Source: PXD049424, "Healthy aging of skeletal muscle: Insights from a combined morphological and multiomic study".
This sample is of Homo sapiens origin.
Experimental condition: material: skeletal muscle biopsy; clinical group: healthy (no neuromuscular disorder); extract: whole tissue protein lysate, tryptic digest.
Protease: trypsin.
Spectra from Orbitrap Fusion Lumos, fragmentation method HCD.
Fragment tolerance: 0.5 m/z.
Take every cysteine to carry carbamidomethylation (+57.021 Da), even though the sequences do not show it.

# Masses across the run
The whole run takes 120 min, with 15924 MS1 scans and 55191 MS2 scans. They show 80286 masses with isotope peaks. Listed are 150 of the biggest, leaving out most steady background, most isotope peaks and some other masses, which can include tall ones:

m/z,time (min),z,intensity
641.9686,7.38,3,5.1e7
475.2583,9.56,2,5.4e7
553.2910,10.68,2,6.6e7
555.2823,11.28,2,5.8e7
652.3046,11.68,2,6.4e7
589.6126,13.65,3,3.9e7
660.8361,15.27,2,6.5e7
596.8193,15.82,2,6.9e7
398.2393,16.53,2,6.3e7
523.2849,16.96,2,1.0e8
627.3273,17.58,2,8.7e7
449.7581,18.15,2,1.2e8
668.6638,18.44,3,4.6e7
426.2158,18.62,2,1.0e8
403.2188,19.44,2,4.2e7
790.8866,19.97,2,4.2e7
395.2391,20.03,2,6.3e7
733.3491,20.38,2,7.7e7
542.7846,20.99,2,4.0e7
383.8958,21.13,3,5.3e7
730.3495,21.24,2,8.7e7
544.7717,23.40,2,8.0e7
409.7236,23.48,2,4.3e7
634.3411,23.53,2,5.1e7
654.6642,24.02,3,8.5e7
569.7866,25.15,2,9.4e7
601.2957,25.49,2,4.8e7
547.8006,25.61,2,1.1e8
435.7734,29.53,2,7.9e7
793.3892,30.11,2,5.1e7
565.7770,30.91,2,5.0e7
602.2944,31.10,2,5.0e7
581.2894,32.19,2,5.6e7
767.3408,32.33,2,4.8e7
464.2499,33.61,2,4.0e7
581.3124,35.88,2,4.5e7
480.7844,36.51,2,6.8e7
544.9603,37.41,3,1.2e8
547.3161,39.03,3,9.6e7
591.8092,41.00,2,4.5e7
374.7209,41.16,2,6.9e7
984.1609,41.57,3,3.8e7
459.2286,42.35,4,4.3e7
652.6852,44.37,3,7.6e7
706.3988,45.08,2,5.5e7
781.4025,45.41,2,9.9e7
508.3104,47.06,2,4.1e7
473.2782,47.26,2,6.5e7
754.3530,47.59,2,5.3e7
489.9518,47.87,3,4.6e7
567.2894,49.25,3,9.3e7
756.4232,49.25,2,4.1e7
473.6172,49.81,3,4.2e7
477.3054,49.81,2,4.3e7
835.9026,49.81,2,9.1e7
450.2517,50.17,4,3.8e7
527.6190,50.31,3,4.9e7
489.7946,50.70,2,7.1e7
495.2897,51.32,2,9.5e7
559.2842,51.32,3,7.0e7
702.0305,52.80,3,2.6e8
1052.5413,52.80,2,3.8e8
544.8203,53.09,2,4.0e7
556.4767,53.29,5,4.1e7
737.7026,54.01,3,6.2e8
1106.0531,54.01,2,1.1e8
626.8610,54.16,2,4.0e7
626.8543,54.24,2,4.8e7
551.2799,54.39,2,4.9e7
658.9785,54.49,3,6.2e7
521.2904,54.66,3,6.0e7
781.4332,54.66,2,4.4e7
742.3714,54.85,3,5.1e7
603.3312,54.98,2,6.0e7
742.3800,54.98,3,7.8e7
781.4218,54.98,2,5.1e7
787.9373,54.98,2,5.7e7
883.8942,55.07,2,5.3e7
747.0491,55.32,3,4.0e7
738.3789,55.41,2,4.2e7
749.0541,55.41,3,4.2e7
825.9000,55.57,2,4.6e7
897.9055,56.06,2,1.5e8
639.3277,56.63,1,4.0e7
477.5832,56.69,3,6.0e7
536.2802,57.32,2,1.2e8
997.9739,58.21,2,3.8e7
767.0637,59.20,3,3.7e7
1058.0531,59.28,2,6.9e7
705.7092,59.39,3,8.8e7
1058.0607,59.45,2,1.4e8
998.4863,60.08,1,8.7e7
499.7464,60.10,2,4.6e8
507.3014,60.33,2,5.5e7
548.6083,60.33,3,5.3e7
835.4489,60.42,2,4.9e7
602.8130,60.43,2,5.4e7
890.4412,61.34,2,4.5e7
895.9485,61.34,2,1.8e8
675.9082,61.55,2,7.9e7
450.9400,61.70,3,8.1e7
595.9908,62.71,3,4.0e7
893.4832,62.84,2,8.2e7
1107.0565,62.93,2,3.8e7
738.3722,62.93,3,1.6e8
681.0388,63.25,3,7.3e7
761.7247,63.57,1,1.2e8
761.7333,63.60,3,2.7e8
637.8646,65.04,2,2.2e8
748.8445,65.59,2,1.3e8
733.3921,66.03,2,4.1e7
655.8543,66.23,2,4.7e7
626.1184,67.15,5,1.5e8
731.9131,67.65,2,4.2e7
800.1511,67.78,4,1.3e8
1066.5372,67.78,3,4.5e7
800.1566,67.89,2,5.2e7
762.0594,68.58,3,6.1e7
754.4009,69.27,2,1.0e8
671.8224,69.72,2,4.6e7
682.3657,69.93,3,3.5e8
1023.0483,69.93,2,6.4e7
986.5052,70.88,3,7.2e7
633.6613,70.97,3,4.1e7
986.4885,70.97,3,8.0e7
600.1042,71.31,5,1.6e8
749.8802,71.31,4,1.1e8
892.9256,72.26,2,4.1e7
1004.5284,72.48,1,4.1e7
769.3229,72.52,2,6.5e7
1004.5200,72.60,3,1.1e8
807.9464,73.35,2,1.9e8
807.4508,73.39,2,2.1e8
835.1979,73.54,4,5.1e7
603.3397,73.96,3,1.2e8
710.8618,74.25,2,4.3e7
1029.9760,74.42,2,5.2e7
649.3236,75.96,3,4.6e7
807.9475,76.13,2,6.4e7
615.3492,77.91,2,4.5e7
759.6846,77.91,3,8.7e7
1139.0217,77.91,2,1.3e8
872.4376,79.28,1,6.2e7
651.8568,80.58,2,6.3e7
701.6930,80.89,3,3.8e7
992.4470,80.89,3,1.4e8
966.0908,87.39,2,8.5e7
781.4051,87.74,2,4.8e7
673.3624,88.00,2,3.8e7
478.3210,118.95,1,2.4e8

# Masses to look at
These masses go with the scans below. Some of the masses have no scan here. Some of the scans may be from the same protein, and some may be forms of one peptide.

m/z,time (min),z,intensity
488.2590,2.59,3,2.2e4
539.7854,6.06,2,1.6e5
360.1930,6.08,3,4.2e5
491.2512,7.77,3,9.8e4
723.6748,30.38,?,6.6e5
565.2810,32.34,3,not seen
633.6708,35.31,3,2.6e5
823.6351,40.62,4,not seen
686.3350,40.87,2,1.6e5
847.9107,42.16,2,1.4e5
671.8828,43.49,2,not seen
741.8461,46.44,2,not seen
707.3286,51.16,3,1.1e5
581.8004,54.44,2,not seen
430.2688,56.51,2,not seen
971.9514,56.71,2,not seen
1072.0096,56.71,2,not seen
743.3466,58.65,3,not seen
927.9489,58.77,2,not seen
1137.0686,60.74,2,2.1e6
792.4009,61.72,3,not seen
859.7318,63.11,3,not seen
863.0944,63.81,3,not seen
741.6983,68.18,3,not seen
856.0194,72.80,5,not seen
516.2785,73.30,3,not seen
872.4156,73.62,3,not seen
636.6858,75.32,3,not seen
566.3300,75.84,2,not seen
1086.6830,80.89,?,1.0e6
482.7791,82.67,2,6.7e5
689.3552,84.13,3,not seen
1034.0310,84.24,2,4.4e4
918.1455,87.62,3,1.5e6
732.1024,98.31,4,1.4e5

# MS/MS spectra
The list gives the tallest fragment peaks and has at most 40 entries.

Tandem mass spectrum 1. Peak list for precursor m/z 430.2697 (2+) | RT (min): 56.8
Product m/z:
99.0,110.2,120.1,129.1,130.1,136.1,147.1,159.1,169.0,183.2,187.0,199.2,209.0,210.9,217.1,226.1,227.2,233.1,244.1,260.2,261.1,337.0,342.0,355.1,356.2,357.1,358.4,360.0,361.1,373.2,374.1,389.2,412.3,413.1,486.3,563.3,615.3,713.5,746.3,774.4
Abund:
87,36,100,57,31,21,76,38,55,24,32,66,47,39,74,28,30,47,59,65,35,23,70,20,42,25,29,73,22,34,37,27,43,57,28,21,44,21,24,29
Likeliest peptide: MELIILK (prob. 85%)
Protein: G1/S-specific cyclin-E2 (CCNE2, O96020)
Ion assignments:
- y1, 147.1
- y2, 260.2
- y3, 373.2
- y4, 486.3
- b3, 374.1
- b6, 713.5
- a2, 233.1

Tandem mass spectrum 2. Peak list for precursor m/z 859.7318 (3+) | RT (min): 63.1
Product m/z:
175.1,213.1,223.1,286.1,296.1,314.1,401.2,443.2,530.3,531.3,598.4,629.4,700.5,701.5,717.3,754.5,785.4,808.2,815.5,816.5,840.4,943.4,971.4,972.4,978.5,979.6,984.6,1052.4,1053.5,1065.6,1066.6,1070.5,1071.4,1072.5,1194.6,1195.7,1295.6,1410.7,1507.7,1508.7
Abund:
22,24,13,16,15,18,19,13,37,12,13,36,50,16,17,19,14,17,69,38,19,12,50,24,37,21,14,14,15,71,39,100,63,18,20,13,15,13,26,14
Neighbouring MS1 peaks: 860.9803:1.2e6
Likeliest peptide: DGLNSTDHMVPDTESYDAVEIIR (prob. 99%)
Protein: Xin actin-binding repeat-containing protein 2 (XIRP2, A4UGR9)
Ion assignments:
- y1, 175.1
- y3, 401.2
- y4, 530.3
- y5, 629.4
- y6, 700.5
- y7, 815.5
- y8, 978.5
- y9, 1065.6
- y10, 1194.6
- y11, 1295.6
- y12, 1410.7
- y13, 1507.7
- y13++, 754.5
- b3, 286.1
- b8, 840.4
- b9, 971.4
- b10, 1070.5
- b10-H2O, 1052.4
- b10-NH3, 1053.5
- a9, 943.4
- y4 13C, 531.3
- y6 13C, 701.5
- y7 13C, 816.5
- b9 13C, 972.4
- y8 13C, 979.6
- y9 13C, 1066.6
- b10 13C, 1071.4
- y10 13C, 1195.7
- y13 13C, 1508.7

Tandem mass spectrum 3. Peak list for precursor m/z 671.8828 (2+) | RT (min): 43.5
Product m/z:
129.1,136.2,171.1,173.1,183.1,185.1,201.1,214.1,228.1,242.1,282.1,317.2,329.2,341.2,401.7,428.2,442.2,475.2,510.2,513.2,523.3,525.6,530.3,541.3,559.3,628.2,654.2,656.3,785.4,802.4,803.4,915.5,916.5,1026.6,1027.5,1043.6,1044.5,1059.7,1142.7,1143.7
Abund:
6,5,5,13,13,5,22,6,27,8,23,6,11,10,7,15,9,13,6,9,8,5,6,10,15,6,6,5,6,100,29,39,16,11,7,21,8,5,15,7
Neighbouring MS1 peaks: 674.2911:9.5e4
Likeliest peptide: VTVQLPTESIQK (prob. 90%)
Protein: Xin actin-binding repeat-containing protein 2 (XIRP2, A4UGR9)
Ion assignments:
- y4, 475.2
- y7, 802.4
- y7++, 401.7
- y8, 915.5
- y9, 1043.6
- y10, 1142.7
- b2, 201.1
- b4, 428.2
- b5, 541.3
- y1-H2O, 129.1
- y7-NH3, 785.4
- y9-NH3, 1026.6
- b2-H2O, 183.1
- b3-H2O, 282.1
- b5-H2O, 523.3
- a2, 173.1
- a5 or y9-H2O++, 513.2
- y7 13C, 803.4
- y8 13C, 916.5
- y9-NH3 13C, 1027.5
- y9 13C, 1044.5
- y10 13C, 1143.7

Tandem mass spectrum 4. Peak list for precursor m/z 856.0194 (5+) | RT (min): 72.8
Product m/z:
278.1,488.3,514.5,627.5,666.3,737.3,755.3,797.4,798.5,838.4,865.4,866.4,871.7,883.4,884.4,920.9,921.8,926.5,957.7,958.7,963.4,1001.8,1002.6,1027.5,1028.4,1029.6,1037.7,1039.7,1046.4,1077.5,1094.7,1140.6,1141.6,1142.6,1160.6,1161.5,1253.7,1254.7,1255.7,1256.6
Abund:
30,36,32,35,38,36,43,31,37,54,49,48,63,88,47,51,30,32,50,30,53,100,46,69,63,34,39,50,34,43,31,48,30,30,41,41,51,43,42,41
Likeliest peptide: EGAAHAFAQYNLDQFTPVKIEGYEDQVLITEHGDLGNGK picked at isotope +1 (prob. 65%); EGAAHAFAQYNLDQFTPVKIEGYEDQ(deam)VLITEHGDLGNGK (prob. 10%)
Protein: F-actin-capping protein subunit alpha-2 (CAPZA2, P47755), if the peptide is right
Ion assignments (best match):
- y5, 488.3
- y8, 797.4
- y9, 926.5
- y10, 1027.5
- y11, 1140.6
- y12, 1253.7
- y15++, 798.5
- y19++, 1037.7
- y24+++, 871.7
- y26+++, 963.4
- y27+++, 1001.8
- y29+++, 1077.5
- b8, 755.3
- b9, 883.4
- b10, 1046.4
- b11, 1160.6
- b7-H2O, 666.3
- b8-H2O, 737.3
- b9-H2O, 865.4
- b9 13C, 884.4
- y11 13C, 1141.6
- y12 13C, 1254.7

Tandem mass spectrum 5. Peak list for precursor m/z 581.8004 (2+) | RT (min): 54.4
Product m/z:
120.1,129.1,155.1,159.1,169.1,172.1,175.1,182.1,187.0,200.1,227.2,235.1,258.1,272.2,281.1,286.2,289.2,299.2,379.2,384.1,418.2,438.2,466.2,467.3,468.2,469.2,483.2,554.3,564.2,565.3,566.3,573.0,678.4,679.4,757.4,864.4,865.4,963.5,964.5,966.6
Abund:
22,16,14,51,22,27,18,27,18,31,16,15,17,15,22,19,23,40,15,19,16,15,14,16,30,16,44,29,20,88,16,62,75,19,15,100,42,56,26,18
Likeliest peptide: QAVWLFENR (prob. 90%)
Protein: Xin actin-binding repeat-containing protein 2 (XIRP2, A4UGR9)
Ion assignments:
- y1, 175.1
- y2, 289.2
- y3, 418.2
- y4, 565.3
- y5, 678.4
- y6, 864.4
- y7, 963.5
- b2, 200.1
- b3, 299.2
- y2-NH3, 272.2
- b2-H2O, 182.1
- b3-H2O, 281.1
- b4-H2O, 467.3
- b4-NH3, 468.2
- a2, 172.1
- p-H2O++, 573.0
- imm. F, 120.1
- imm. W, 159.1
- y4 13C, 566.3
- y5 13C, 679.4
- y6 13C, 865.4
- y7 13C, 964.5

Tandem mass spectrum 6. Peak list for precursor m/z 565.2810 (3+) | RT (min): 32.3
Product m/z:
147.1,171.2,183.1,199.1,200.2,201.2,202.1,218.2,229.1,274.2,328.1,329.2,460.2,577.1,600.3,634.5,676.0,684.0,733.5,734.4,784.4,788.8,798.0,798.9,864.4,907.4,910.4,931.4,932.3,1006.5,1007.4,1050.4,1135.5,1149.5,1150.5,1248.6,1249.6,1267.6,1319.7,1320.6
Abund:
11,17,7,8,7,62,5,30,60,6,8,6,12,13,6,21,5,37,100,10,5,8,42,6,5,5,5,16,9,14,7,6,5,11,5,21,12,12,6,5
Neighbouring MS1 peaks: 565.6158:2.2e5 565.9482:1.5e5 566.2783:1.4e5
Likeliest peptide: VEVVDEERYDIEAK (prob. 99%)
Protein: Troponin I, slow skeletal muscle (TNNI1, P19237)
Ion assignments:
- y1, 147.1
- y2, 218.2
- y4, 460.2
- y9++, 577.1
- y10, 1267.6
- y10++, 634.5
- y11++, 684.0
- y12++, 733.5
- y13++, 798.0
- b2, 229.1
- b3, 328.1
- y8-NH3, 1006.5
- y9-NH3, 1135.5
- y13-H2O++, 788.8
- a2, 201.2
- y8-NH3 13C, 1007.4

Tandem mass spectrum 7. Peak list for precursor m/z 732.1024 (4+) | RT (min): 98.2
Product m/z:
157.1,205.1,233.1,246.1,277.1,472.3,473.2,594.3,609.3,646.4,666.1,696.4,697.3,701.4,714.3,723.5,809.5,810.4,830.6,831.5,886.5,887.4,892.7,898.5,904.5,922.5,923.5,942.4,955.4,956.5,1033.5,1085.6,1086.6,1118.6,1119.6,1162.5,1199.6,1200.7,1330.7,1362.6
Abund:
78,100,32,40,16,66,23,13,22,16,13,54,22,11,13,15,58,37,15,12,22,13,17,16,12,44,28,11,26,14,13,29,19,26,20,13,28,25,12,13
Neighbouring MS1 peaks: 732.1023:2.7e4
Likeliest peptide: TMETLHLEYFEEAMNYLLSHPEVK picked at isotope +1 (prob. 85%)
Protein: Acyl-coenzyme A thioesterase 2, mitochondrial (ACOT2, P49753)
Ion assignments:
- y2, 246.1
- y4, 472.3
- y5, 609.3
- y6, 696.4
- y7, 809.5
- y8, 922.5
- y9, 1085.6
- y10, 1199.6
- y11, 1330.7
- y11++, 666.1
- y12++, 701.4
- y14++, 830.6
- y22+++, 898.5
- b2, 233.1
- b8, 955.4
- b9, 1118.6
- a2, 205.1
- y4 13C, 473.2
- y6 13C, 697.3
- y7 13C, 810.4
- y8 13C, 923.5
- b8 13C, 956.5
- y9 13C, 1086.6
- b9 13C, 1119.6
- y10 13C, 1200.7

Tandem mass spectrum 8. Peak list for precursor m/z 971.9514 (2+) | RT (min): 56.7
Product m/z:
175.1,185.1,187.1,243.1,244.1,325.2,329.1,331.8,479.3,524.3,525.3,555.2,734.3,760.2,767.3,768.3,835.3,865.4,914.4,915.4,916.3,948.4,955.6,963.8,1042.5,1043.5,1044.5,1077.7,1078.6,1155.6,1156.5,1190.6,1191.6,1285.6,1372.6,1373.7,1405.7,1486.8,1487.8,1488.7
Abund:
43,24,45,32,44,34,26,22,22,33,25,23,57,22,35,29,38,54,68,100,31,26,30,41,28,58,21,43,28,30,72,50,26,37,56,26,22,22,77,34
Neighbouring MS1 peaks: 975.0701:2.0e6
Likeliest peptide: DVNQDSELKFNEYWR (prob. 99%)
Protein: Protein S100-A13 (S100A13, Q99584)
Ion assignments:
- y1, 175.1
- y3, 524.3
- y5, 767.3
- y6, 914.4
- y7, 1042.5
- y8, 1155.6
- y11, 1486.8
- b3, 329.1
- b5-NH3, 555.2
- a2, 187.1
- a7, 760.2
- p-NH3++, 963.8

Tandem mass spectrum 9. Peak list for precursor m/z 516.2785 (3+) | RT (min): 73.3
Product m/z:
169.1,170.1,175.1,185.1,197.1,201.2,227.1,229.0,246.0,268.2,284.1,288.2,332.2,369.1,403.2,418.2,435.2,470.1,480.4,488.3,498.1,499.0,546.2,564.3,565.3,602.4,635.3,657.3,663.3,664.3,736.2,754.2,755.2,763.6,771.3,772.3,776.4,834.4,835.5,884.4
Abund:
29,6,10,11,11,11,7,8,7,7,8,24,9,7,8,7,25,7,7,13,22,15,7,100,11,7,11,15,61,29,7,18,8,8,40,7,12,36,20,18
Likeliest peptide: DDGKGALNIVEFLR (prob. 99%)
Protein: Xin actin-binding repeat-containing protein 2 (XIRP2, A4UGR9)
Ion assignments:
- y1, 175.1
- y2, 288.2
- y3, 435.2
- y4, 564.3
- y5, 663.3
- y5++, 332.2
- y6, 776.4
- b7, 657.3
- b8, 771.3
- b9, 884.4
- y3-NH3, 418.2
- y4 13C, 565.3
- y5 13C, 664.3
- b8 13C, 772.3

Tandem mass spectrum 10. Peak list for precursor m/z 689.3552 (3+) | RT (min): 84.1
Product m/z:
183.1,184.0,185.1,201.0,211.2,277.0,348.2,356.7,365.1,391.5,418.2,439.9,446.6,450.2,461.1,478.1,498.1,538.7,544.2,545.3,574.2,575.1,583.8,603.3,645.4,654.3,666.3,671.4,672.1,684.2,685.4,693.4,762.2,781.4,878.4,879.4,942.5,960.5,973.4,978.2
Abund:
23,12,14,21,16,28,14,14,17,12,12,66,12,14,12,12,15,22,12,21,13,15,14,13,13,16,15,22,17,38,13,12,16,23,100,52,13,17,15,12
Likeliest peptide: AEFESFPGLPLPPPPVDEK (prob. 90%)
Protein: Xin actin-binding repeat-containing protein 2 (XIRP2, A4UGR9)
Ion assignments:
- y6, 684.2
- y7, 781.4
- y8, 878.4
- y8++, 439.9
- y10++, 545.3
- b2, 201.0
- b3, 348.2
- b9, 978.2
- b10++, 538.7
- y6-H2O, 666.3
- b2-H2O, 183.1
- b18++ or b9-H2O, 960.5
- y6 13C, 685.4
- y8 13C, 879.4

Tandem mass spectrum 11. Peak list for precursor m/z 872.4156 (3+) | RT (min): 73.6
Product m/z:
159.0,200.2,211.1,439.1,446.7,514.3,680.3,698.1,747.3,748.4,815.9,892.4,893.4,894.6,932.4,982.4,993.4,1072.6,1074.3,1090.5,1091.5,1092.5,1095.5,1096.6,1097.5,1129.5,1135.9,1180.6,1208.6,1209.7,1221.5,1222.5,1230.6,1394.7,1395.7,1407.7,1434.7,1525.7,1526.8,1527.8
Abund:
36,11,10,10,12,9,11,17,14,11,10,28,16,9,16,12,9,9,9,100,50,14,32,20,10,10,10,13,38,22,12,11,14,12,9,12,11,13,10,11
Likeliest peptide: LYREEGLAYIWMPTPDMSTEGR (prob. 90%)
Protein: Laforin (EPM2A, O95278)
Ion assignments:
- y6, 680.3
- y8, 892.4
- y8++, 446.7
- y9, 993.4
- y10, 1090.5
- y11, 1221.5
- y12, 1407.7
- b8, 932.4
- b9, 1095.5
- b10, 1208.6
- b11, 1394.7
- b11++, 698.1
- b12, 1525.7
- a10, 1180.6
- imm. W, 159.0
- y8 13C, 893.4
- y10 13C, 1091.5
- b9 13C, 1096.6
- b10 13C, 1209.7
- y11 13C, 1222.5
- b11 13C, 1395.7
- b12 13C, 1526.8

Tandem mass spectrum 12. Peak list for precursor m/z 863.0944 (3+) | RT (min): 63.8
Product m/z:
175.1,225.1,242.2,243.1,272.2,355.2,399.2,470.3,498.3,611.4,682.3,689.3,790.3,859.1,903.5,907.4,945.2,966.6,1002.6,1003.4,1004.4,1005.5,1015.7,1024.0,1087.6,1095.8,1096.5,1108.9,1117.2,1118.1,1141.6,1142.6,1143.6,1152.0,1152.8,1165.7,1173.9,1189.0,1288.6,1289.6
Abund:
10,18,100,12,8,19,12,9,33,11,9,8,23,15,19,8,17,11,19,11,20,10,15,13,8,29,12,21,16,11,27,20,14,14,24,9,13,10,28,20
Likeliest peptide: LQIWDTAGQER(cit)FHTITTSYYR (prob. 85%); LQIWDTAGQ(deam)ERFHTITTSYYR (prob. 5%)
Protein: Ras-related protein Rab-10 (RAB10, P61026)
Ion assignments (best match):
- y1, 175.1
- y5, 689.3
- y6, 790.3
- y7, 903.5
- y8, 1004.4
- y9, 1141.6
- y10, 1288.6
- y16++, 966.6
- y17++, 1024.0
- y18++, 1117.2
- y19++, 1173.9
- b2, 242.2
- b3, 355.2
- b2-NH3, 225.1
- b9-H2O++, 498.3
- y8 13C, 1005.5
- y10 13C, 1289.6

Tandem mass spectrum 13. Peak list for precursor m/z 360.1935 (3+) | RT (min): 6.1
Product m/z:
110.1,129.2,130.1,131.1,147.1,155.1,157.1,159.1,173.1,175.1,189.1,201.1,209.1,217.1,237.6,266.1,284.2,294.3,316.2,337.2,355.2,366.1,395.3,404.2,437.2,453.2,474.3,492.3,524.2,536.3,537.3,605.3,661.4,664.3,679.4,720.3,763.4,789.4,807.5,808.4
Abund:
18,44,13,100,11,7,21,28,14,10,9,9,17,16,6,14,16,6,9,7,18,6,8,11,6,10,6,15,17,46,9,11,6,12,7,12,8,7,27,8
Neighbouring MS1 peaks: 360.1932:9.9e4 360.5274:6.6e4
Likeliest peptide: HRTPLPDSR (prob. 90%)
Protein: RING finger protein 228 (RNF228, A0A7I2V3R4)
Ion assignments:
- y1, 175.1
- b3, 395.3
- b4, 492.3
- b5, 605.3
- b8++, 453.2
- y1-H2O, 157.1
- a2, 266.1
- y3++ or b3-H2O++, 189.1
- imm. H, 110.1

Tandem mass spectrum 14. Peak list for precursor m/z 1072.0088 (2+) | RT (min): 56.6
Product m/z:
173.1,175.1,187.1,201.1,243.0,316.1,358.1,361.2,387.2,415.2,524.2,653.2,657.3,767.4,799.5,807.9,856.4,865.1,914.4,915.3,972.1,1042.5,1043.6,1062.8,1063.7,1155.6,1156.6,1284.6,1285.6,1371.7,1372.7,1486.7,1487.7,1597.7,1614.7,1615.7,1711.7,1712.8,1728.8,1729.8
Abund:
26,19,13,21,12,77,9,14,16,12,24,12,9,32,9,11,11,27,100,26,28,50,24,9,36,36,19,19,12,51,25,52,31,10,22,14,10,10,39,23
Relative to scan 8, the neutral mass is about 200.11 Da heavier. Recurring here: scan 8's y1, y3, y5, y6, y7, y8 and y11.
Likeliest peptide: SLDVNQDSELKFNEYWR (prob. 99%)
Protein: Protein S100-A13 (S100A13, Q99584)
Ion assignments:
- y1, 175.1
- y2, 361.2
- y3, 524.2
- y4, 653.2
- y5, 767.4
- y6, 914.4
- y7, 1042.5
- y8, 1155.6
- y9, 1284.6
- y10, 1371.7
- y11, 1486.7
- y12, 1614.7
- y12++, 807.9
- y13, 1728.8
- y13++, 865.1
- y15++, 972.1
- b2, 201.1
- b3, 316.1
- b4, 415.2
- b6, 657.3
- y12-NH3, 1597.7
- y13-NH3, 1711.7
- a2, 173.1
- a4, 387.2
- p-H2O++, 1062.8
- y6 13C, 915.3
- y7 13C, 1043.6
- y8 13C, 1156.6
- y9 13C, 1285.6
- y10 13C, 1372.7
- y11 13C, 1487.7
- y12 13C, 1615.7
- y13-NH3 13C, 1712.8
- y13 13C, 1729.8

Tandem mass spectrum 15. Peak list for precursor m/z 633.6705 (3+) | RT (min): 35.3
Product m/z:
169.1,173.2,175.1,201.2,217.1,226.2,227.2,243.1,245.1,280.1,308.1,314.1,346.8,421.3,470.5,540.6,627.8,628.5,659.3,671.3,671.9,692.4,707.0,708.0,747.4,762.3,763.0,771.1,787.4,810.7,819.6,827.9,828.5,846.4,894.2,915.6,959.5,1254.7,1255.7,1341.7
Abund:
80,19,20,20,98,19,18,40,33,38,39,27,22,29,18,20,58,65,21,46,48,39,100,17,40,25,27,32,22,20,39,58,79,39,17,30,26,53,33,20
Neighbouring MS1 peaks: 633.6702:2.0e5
Likeliest peptide: LMNQASPEIQKEEIIR (prob. 99%)
Protein: Xin actin-binding repeat-containing protein 2 (XIRP2, A4UGR9)
Ion assignments:
- y1, 175.1
- y3++, 201.2
- y5, 659.3
- y6, 787.4
- y7, 915.6
- y10, 1254.7
- y11, 1341.7
- y11++, 671.3
- y12++, 707.0
- y13++, 771.1
- y14++, 827.9
- b2, 245.1
- a2, 217.1
- y13-H2O++ or y13-NH3++, 762.3
- y10 13C, 1255.7

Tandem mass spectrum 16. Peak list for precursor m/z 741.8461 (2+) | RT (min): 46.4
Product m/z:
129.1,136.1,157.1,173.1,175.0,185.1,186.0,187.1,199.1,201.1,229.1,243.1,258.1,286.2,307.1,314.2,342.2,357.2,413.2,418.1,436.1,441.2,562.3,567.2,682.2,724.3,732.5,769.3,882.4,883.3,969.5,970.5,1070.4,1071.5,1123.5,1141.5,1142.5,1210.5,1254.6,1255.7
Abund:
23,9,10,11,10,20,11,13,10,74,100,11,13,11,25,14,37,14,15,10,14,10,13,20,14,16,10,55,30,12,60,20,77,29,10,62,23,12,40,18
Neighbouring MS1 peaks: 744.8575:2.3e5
Likeliest peptide: VELATSLSDMECK (prob. 99%)
Protein: Xin actin-binding repeat-containing protein 2 (XIRP2, A4UGR9)
Ion assignments:
- y2, 307.1
- y3, 436.1
- y4, 567.2
- y5, 682.2
- y6, 769.3
- y7, 882.4
- y8, 969.5
- y9, 1070.4
- y10, 1141.5
- y11, 1254.6
- b2, 229.1
- b3, 342.2
- b4, 413.2
- y1-H2O, 129.1
- y3-H2O, 418.1
- y10-H2O, 1123.5
- y10-H2O++, 562.3
- a2, 201.1
- a3, 314.2
- y7 13C, 883.3
- y8 13C, 970.5
- y9 13C, 1071.5
- y10 13C, 1142.5
- y11 13C, 1255.7

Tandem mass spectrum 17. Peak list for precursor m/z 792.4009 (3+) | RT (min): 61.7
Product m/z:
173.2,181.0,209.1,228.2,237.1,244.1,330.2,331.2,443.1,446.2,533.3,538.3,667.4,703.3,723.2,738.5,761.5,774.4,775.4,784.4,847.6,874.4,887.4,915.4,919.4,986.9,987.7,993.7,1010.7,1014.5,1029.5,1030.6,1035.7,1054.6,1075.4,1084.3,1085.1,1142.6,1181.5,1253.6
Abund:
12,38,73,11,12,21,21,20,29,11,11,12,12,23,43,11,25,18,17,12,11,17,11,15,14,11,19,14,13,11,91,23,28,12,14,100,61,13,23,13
Likeliest peptide: HAPPTYEDVIAGHILDISDSPK (prob. 99%)
Protein: Xin actin-binding repeat-containing protein 2 (XIRP2, A4UGR9)
Ion assignments:
- y2, 244.1
- y4, 446.2
- y5, 533.3
- y7, 761.5
- y8, 874.4
- y9, 987.7
- y11, 1181.5
- y18++, 986.9
- y19++, 1035.7
- y20++, 1084.3
- y20+++, 723.2
- b2, 209.1
- b6, 667.4
- b9, 1010.7
- a2, 181.0

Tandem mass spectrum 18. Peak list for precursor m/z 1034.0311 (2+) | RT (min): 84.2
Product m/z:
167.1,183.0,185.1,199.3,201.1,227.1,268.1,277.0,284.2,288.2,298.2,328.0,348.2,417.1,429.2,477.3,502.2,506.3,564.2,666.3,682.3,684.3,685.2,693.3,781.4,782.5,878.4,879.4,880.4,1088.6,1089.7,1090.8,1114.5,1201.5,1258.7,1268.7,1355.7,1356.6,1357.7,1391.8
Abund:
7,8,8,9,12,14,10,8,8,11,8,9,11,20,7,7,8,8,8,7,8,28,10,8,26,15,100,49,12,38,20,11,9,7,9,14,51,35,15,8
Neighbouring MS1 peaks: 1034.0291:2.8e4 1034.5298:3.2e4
Likeliest peptide: AEFESFPGLPLPPPPVDEK picked at isotope +1 (prob. 99%)
Protein: Xin actin-binding repeat-containing protein 2 (XIRP2, A4UGR9)
Ion assignments:
- y6, 684.3
- y7, 781.4
- y8, 878.4
- y10, 1088.6
- y11, 1201.5
- y12, 1258.7
- y13, 1355.7
- b2, 201.1
- b3, 348.2
- b4, 477.3
- b5, 564.2
- y6-H2O, 666.3
- b2-H2O, 183.0
- b6-H2O, 693.3
- y6 13C, 685.2
- y7 13C, 782.5
- y8 13C, 879.4
- y10 13C, 1089.7
- y13 13C, 1356.6

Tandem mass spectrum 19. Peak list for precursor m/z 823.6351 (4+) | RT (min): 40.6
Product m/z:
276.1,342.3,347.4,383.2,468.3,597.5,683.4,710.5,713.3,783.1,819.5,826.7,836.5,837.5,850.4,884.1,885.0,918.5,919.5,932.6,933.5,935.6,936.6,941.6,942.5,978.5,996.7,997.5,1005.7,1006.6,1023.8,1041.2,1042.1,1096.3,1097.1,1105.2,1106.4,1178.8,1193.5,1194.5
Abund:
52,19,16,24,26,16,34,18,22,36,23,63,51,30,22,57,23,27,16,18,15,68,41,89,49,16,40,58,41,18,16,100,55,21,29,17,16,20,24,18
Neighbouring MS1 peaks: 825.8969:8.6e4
Likeliest peptide: LLGPQNAAAVFQAQDDSGAQDSQQHNSEHAR picked at isotope +1 (prob. 75%)
Protein: Myotilin (MYOT, Q9UBF9), if the peptide is right
Ion assignments:
- y3, 383.2
- y6, 713.3
- y7, 850.4
- y8, 978.5
- y10, 1193.5
- y10++, 597.5
- y14++, 783.1
- y15++, 826.7
- y16++, 884.1
- y17++, 941.6
- y18++, 1005.7
- y19++, 1041.2
- y20++, 1105.2
- y21++, 1178.8
- b9, 836.5
- b10, 935.6
- b10++, 468.3
- y17-H2O++, 932.6
- b10-NH3, 918.5
- b9 13C, 837.5
- b10-NH3 13C, 919.5
- b10 13C, 936.6
- y10 13C, 1194.5

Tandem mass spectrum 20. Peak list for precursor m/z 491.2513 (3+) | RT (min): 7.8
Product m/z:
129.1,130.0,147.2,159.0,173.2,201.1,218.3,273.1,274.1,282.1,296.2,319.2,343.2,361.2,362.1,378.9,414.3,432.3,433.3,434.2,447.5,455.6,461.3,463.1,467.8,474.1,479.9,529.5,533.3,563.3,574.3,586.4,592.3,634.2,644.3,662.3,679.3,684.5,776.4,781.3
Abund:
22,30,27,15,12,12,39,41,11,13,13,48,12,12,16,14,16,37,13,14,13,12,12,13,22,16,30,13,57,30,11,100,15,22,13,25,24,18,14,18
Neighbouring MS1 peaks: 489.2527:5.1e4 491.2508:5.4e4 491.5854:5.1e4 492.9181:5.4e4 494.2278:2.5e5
Likeliest peptide: QLHTESNETLTAK (prob. 99%)
Protein: Xin actin-binding repeat-containing protein 2 (XIRP2, A4UGR9)
Ion assignments:
- y1, 147.2
- y2, 218.3
- y3, 319.2
- y4, 432.3
- y5, 533.3
- y6, 662.3
- y7, 776.4
- y1-H2O, 129.1
- y2-NH3, 201.1
- y4-H2O, 414.3
- b3-H2O, 361.2
- b8-H2O++, 461.3
- y4 13C, 433.3

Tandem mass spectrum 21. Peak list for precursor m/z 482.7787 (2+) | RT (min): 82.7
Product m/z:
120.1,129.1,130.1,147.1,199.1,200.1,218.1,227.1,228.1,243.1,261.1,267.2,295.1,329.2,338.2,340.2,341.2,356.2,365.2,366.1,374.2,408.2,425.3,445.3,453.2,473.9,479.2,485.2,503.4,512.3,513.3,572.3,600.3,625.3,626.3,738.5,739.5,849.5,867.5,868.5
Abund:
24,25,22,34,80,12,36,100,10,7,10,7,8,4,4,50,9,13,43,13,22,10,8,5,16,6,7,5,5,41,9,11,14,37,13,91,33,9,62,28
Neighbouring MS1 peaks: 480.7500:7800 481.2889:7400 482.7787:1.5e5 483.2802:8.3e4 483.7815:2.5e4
Likeliest peptide: unassigned

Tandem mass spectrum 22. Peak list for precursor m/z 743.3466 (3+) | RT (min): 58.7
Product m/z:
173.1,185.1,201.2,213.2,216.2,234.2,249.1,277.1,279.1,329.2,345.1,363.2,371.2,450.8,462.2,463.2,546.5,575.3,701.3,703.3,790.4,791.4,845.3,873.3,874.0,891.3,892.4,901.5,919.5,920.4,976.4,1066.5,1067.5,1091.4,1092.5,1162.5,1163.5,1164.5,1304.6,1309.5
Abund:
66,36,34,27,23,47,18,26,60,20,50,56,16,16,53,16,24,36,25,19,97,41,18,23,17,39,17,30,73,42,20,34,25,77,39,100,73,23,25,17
Likeliest peptide: SLSEHFSGMDAFESQIVESK (prob. 99%)
Protein: Xin actin-binding repeat-containing protein 2 (XIRP2, A4UGR9)
Ion assignments:
- y2, 234.2
- y3, 363.2
- y4, 462.2
- y5, 575.3
- y6, 703.3
- y7, 790.4
- y8, 919.5
- y9, 1066.5
- b2, 201.2
- b6, 701.3
- b8, 845.3
- b9, 976.4
- b10, 1091.4
- b10++, 546.5
- b11, 1162.5
- b12, 1309.5
- y2-H2O, 216.2
- y3-H2O, 345.1
- y8-H2O, 901.5
- a2, 173.1
- y4 13C, 463.2
- y7 13C, 791.4
- y8 13C, 920.4
- y9 13C, 1067.5
- b10 13C, 1092.5
- b11 13C, 1163.5

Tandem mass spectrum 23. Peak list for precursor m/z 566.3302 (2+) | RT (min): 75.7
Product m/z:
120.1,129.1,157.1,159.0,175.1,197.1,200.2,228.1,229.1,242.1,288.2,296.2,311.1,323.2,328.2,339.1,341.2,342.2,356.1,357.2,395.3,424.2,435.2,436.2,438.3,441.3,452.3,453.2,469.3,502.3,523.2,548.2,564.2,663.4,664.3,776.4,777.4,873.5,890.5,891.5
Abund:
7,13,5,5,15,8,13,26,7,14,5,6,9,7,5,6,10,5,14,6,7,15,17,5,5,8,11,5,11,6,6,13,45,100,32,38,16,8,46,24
Compared with scan 9, the neutral mass is about 415.17 Da lighter. The peaks in common include that scan's y1, y2, y3, y4, y5 and y6. Shifted by that mass: scan 9's b7 to 242.1 (b3 here), b8 to 356.1 (b4 here), b9 to 469.3 (b5 here).
Likeliest peptide: GALNIVEFLR (prob. 99%)
Protein: Xin actin-binding repeat-containing protein 2 (XIRP2, A4UGR9)
Ion assignments:
- y1, 175.1
- y2, 288.2
- y3, 435.2
- y4, 564.2
- y5, 663.4
- y6, 776.4
- y7, 890.5
- y8++, 502.3
- b2, 129.1
- b3, 242.1
- b4, 356.1
- b5, 469.3
- y1-H2O, 157.1
- y5-H2O++, 323.2
- y7-NH3, 873.5
- b4-NH3, 339.1
- a4, 328.2
- a5, 441.3
- imm. F, 120.1
- y3 13C, 436.2
- y5 13C, 664.3
- y6 13C, 777.4
- y7 13C, 891.5

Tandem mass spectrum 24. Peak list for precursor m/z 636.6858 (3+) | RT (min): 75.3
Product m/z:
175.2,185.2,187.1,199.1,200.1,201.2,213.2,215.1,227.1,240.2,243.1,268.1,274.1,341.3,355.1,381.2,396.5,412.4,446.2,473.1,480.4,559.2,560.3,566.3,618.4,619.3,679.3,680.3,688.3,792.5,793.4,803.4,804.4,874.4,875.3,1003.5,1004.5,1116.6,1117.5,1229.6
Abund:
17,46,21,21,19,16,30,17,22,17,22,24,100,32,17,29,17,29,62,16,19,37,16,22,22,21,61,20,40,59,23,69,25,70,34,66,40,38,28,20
Likeliest peptide: VIQAPGIIIEADEIGDVR (prob. 99%)
Protein: Xin actin-binding repeat-containing protein 2 (XIRP2, A4UGR9)
Ion assignments:
- y1, 175.2
- y2, 274.1
- y4, 446.2
- y6, 688.3
- y7, 803.4
- y8, 874.4
- y9, 1003.5
- y10, 1116.6
- y11, 1229.6
- b2, 213.2
- b3, 341.3
- b4, 412.4
- b6, 566.3
- b7, 679.3
- b8, 792.5
- a2, 185.2
- y5 or y10++, 559.2
- b7 13C, 680.3
- b8 13C, 793.4
- y7 13C, 804.4
- y8 13C, 875.3
- y9 13C, 1004.5
- y10 13C, 1117.5

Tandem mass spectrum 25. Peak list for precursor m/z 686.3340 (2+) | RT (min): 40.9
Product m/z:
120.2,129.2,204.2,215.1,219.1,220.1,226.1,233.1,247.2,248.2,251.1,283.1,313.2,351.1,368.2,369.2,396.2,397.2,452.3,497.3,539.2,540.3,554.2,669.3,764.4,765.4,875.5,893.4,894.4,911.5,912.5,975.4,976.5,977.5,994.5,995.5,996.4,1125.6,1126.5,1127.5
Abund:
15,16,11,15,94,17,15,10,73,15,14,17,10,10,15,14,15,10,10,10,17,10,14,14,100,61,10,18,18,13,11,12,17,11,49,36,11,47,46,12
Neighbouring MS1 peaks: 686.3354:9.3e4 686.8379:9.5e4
Likeliest peptide: VFMTEPQSTFGK (prob. 99%)
Protein: Xin actin-binding repeat-containing protein 2 (XIRP2, A4UGR9)
Ion assignments:
- y2, 204.2
- y3, 351.1
- y4, 452.3
- y5, 539.2
- y7, 764.4
- y8, 893.4
- y9, 994.5
- y10, 1125.6
- b2, 247.2
- y1-H2O, 129.2
- y8-H2O, 875.5
- y9-H2O, 976.5
- a2, 219.1
- imm. F, 120.2
- y7 13C, 765.4
- y9 13C, 995.5

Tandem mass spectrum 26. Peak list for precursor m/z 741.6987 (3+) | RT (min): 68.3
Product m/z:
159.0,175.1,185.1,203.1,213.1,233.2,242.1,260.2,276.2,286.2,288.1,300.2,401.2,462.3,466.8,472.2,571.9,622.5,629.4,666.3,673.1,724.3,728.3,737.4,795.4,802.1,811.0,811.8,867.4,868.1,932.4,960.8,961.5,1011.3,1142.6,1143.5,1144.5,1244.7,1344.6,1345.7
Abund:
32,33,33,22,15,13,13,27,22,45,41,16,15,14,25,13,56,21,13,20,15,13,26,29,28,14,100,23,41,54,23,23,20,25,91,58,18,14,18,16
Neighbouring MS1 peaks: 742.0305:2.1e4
Likeliest peptide: TTTWLFETTPLHEFNETR (prob. 99%)
Protein: Xin actin-binding repeat-containing protein 2 (XIRP2, A4UGR9)
Ion assignments:
- y1, 175.1
- y2, 276.2
- y4++, 260.2
- y5, 666.3
- y6, 795.4
- y7, 932.4
- y7++, 466.8
- y9, 1142.6
- y9++, 571.9
- y10++, 622.5
- y11, 1344.6
- y11++, 673.1
- y12++, 737.4
- y13++, 811.0
- y14++, 867.4
- y15++, 960.8
- y16++, 1011.3
- b2, 203.1
- y13-H2O++, 802.1
- b2-H2O, 185.1
- b3-H2O, 286.2
- b4-H2O, 472.2
- a4, 462.3
- imm. W, 159.0
- y9 13C, 1143.5
- y11 13C, 1345.7

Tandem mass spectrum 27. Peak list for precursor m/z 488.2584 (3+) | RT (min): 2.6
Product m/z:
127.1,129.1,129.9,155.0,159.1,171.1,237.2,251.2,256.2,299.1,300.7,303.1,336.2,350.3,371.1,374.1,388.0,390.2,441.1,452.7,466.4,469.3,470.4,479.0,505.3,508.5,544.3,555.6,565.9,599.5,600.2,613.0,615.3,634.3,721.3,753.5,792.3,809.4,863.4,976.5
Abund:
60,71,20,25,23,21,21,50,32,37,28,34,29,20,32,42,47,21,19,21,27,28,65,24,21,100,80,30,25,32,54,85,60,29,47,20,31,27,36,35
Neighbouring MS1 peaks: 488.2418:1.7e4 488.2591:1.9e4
Likeliest peptide: LHHVLAASEDKDK (prob. 99%)
Protein: Xin actin-binding repeat-containing protein 2 (XIRP2, A4UGR9)
Ion assignments:
- y3, 390.2
- y4, 505.3
- y5, 634.3
- y6, 721.3
- y7, 792.3
- y8, 863.4
- y9, 976.5
- b2, 251.2
- b5, 600.2
- b5++, 300.7
- b6++, 336.2
- y1-H2O, 129.1
- b4-H2O, 469.3

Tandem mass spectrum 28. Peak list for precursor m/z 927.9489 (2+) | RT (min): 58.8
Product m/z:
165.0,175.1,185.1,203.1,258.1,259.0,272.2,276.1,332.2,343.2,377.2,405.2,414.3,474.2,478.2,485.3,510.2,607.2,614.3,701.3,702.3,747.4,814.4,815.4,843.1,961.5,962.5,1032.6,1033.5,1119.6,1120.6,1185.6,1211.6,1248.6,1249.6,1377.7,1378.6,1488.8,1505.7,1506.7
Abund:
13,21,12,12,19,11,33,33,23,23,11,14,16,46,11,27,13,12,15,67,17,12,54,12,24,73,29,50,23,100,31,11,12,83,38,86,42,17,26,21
Likeliest peptide: TTFQEESAFISEAAAPR (prob. 99%)
Protein: Xin actin-binding repeat-containing protein 2 (XIRP2, A4UGR9)
Ion assignments:
- y2, 272.2
- y3, 343.2
- y4, 414.3
- y5, 485.3
- y6, 614.3
- y7, 701.3
- y8, 814.4
- y9, 961.5
- y10, 1032.6
- y11, 1119.6
- y12, 1248.6
- y13, 1377.7
- y14, 1505.7
- b2, 203.1
- b4, 478.2
- b5, 607.2
- y14-NH3, 1488.8
- b2-H2O, 185.1
- b3-H2O, 332.2
- y1 or a2, 175.1
- y7 13C, 702.3
- y8 13C, 815.4
- y9 13C, 962.5
- y10 13C, 1033.5
- y11 13C, 1120.6
- y12 13C, 1249.6
- y13 13C, 1378.6
- y14 13C, 1506.7

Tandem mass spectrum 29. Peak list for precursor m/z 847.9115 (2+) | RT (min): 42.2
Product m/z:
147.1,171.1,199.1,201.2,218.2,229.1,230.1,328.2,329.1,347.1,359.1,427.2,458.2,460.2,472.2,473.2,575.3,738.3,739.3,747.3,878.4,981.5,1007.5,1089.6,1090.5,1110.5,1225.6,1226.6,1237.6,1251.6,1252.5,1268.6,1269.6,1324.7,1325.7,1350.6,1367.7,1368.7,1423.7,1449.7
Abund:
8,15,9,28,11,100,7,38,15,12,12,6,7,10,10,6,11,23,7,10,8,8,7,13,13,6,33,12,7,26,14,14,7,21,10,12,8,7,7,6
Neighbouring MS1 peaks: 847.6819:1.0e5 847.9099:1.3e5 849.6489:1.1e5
Against scan 6, the neutral mass is about 0.99 Da heavier. The peaks in common include scan 6's b2, b3, y1, y2 and y4.
Likeliest peptide: VEVVDEER(cit)YDIEAK (prob. 90%)
Protein: Troponin I, slow skeletal muscle (TNNI1, P19237)
Ion assignments:
- y1, 147.1
- y2, 218.2
- y3, 347.1
- y4, 460.2
- y5, 575.3
- y6, 738.3
- y10, 1268.6
- y11, 1367.7
- b2, 229.1
- b3, 328.2
- b4, 427.2
- y7-NH3, 878.4
- y8-NH3, 1007.5
- y10-NH3, 1251.6
- y11-NH3, 1350.6
- a2 or y2-NH3, 201.2
- y6 13C, 739.3
- y10-NH3 13C, 1252.5
- y10 13C, 1269.6
- y11 13C, 1368.7

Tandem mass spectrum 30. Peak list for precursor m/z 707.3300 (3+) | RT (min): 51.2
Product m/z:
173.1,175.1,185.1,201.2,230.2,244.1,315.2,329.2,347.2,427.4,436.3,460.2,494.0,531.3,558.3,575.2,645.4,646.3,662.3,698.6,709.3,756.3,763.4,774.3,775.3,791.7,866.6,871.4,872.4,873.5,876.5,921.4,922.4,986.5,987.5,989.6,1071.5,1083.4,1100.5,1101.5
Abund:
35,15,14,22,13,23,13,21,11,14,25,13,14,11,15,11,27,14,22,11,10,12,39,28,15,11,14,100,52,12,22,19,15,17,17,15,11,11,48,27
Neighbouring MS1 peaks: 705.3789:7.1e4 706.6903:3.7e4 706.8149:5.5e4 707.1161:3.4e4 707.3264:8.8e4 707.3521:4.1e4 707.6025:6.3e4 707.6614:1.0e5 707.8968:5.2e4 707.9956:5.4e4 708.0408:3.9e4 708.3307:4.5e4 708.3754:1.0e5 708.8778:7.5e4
Likeliest peptide: TVQMAENFVNDPENEINR (prob. 99%)
Protein: Xin actin-binding repeat-containing protein 2 (XIRP2, A4UGR9)
Ion assignments:
- y1, 175.1
- y5, 645.4
- y7, 871.4
- y7++, 436.3
- y8, 986.5
- y8++, 494.0
- y9, 1100.5
- b2, 201.2
- b3, 329.2
- b4, 460.2
- b8, 921.4
- y9-NH3, 1083.4
- a2, 173.1
- y4 or b5, 531.3
- b7-H2O or y6-H2O, 756.3
- y6 or b7, 774.3
- y5 13C, 646.3
- y7 13C, 872.4
- y9 13C, 1101.5

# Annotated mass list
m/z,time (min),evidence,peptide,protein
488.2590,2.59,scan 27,LHHVLAASEDKDK,XIRP2
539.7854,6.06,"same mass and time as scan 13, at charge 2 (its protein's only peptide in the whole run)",HRTPLPDSR,RNF228 (rests on one peptide)
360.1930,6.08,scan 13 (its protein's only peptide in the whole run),HRTPLPDSR,RNF228 (rests on one peptide)
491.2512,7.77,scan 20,QLHTESNETLTAK,XIRP2
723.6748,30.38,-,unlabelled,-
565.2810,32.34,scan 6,VEVVDEERYDIEAK,TNNI1
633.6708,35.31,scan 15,LMNQASPEIQKEEIIR,XIRP2
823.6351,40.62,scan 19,LLGPQNAAAVFQAQDDSGAQDSQQHNSEHAR picked at isotope +1 (uncertain),"MYOT, if the peptide is right"
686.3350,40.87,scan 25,VFMTEPQSTFGK,XIRP2
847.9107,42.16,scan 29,VEVVDEER(cit)YDIEAK,TNNI1
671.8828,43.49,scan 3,VTVQLPTESIQK,XIRP2
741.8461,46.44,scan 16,VELATSLSDMECK,XIRP2
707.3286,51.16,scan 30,TVQMAENFVNDPENEINR,XIRP2
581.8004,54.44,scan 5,QAVWLFENR,XIRP2
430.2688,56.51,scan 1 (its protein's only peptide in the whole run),MELIILK,CCNE2 (rests on one peptide)
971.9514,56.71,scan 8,DVNQDSELKFNEYWR,S100A13
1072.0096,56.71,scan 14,SLDVNQDSELKFNEYWR,S100A13
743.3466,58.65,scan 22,SLSEHFSGMDAFESQIVESK,XIRP2
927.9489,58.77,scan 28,TTFQEESAFISEAAAPR,XIRP2
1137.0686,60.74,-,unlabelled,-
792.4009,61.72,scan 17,HAPPTYEDVIAGHILDISDSPK,XIRP2
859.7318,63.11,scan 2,DGLNSTDHMVPDTESYDAVEIIR,XIRP2
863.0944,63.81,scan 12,LQIWDTAGQER(cit)FHTITTSYYR (site uncertain),RAB10
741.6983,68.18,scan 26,TTTWLFETTPLHEFNETR,XIRP2
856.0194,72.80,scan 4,EGAAHAFAQYNLDQFTPVKIEGYEDQVLITEHGDLGNGK picked at isotope +1 (uncertain),"CAPZA2, if the peptide is right"
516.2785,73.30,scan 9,DDGKGALNIVEFLR,XIRP2
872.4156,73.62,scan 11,LYREEGLAYIWMPTPDMSTEGR,EPM2A
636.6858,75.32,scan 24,VIQAPGIIIEADEIGDVR,XIRP2
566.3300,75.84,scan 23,GALNIVEFLR,XIRP2
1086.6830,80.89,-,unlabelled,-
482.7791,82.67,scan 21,unlabelled,-
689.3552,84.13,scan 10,AEFESFPGLPLPPPPVDEK,XIRP2
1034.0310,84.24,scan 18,AEFESFPGLPLPPPPVDEK picked at isotope +1,XIRP2
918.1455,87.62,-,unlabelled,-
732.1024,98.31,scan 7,TMETLHLEYFEEAMNYLLSHPEVK picked at isotope +1,ACOT2

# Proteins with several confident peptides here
- Scans 2, 3, 5, 9, 10, 15, 16, 17, 18, 20, 22, 23, 24, 25, 26, 27, 28 and 30: 17 peptides of Xin actin-binding repeat-containing protein 2 (XIRP2, A4UGR9). These scans cover residues 1314-1322, 1349-1366, 1389-1406, 1412-1427, 1585-1597, 1644-1655, 2161-2179, 2269-2281, 2467-2479, 2605-2616, 2761-2774, 3100-3122, 3143-3160, 3239-3258, 3278-3299 and 3333-3349 of its 3374 residues.
- Scans 8 and 14: 2 peptides of Protein S100-A13 (S100A13, Q99584). These scans cover residues 62-78 of its 98 residues.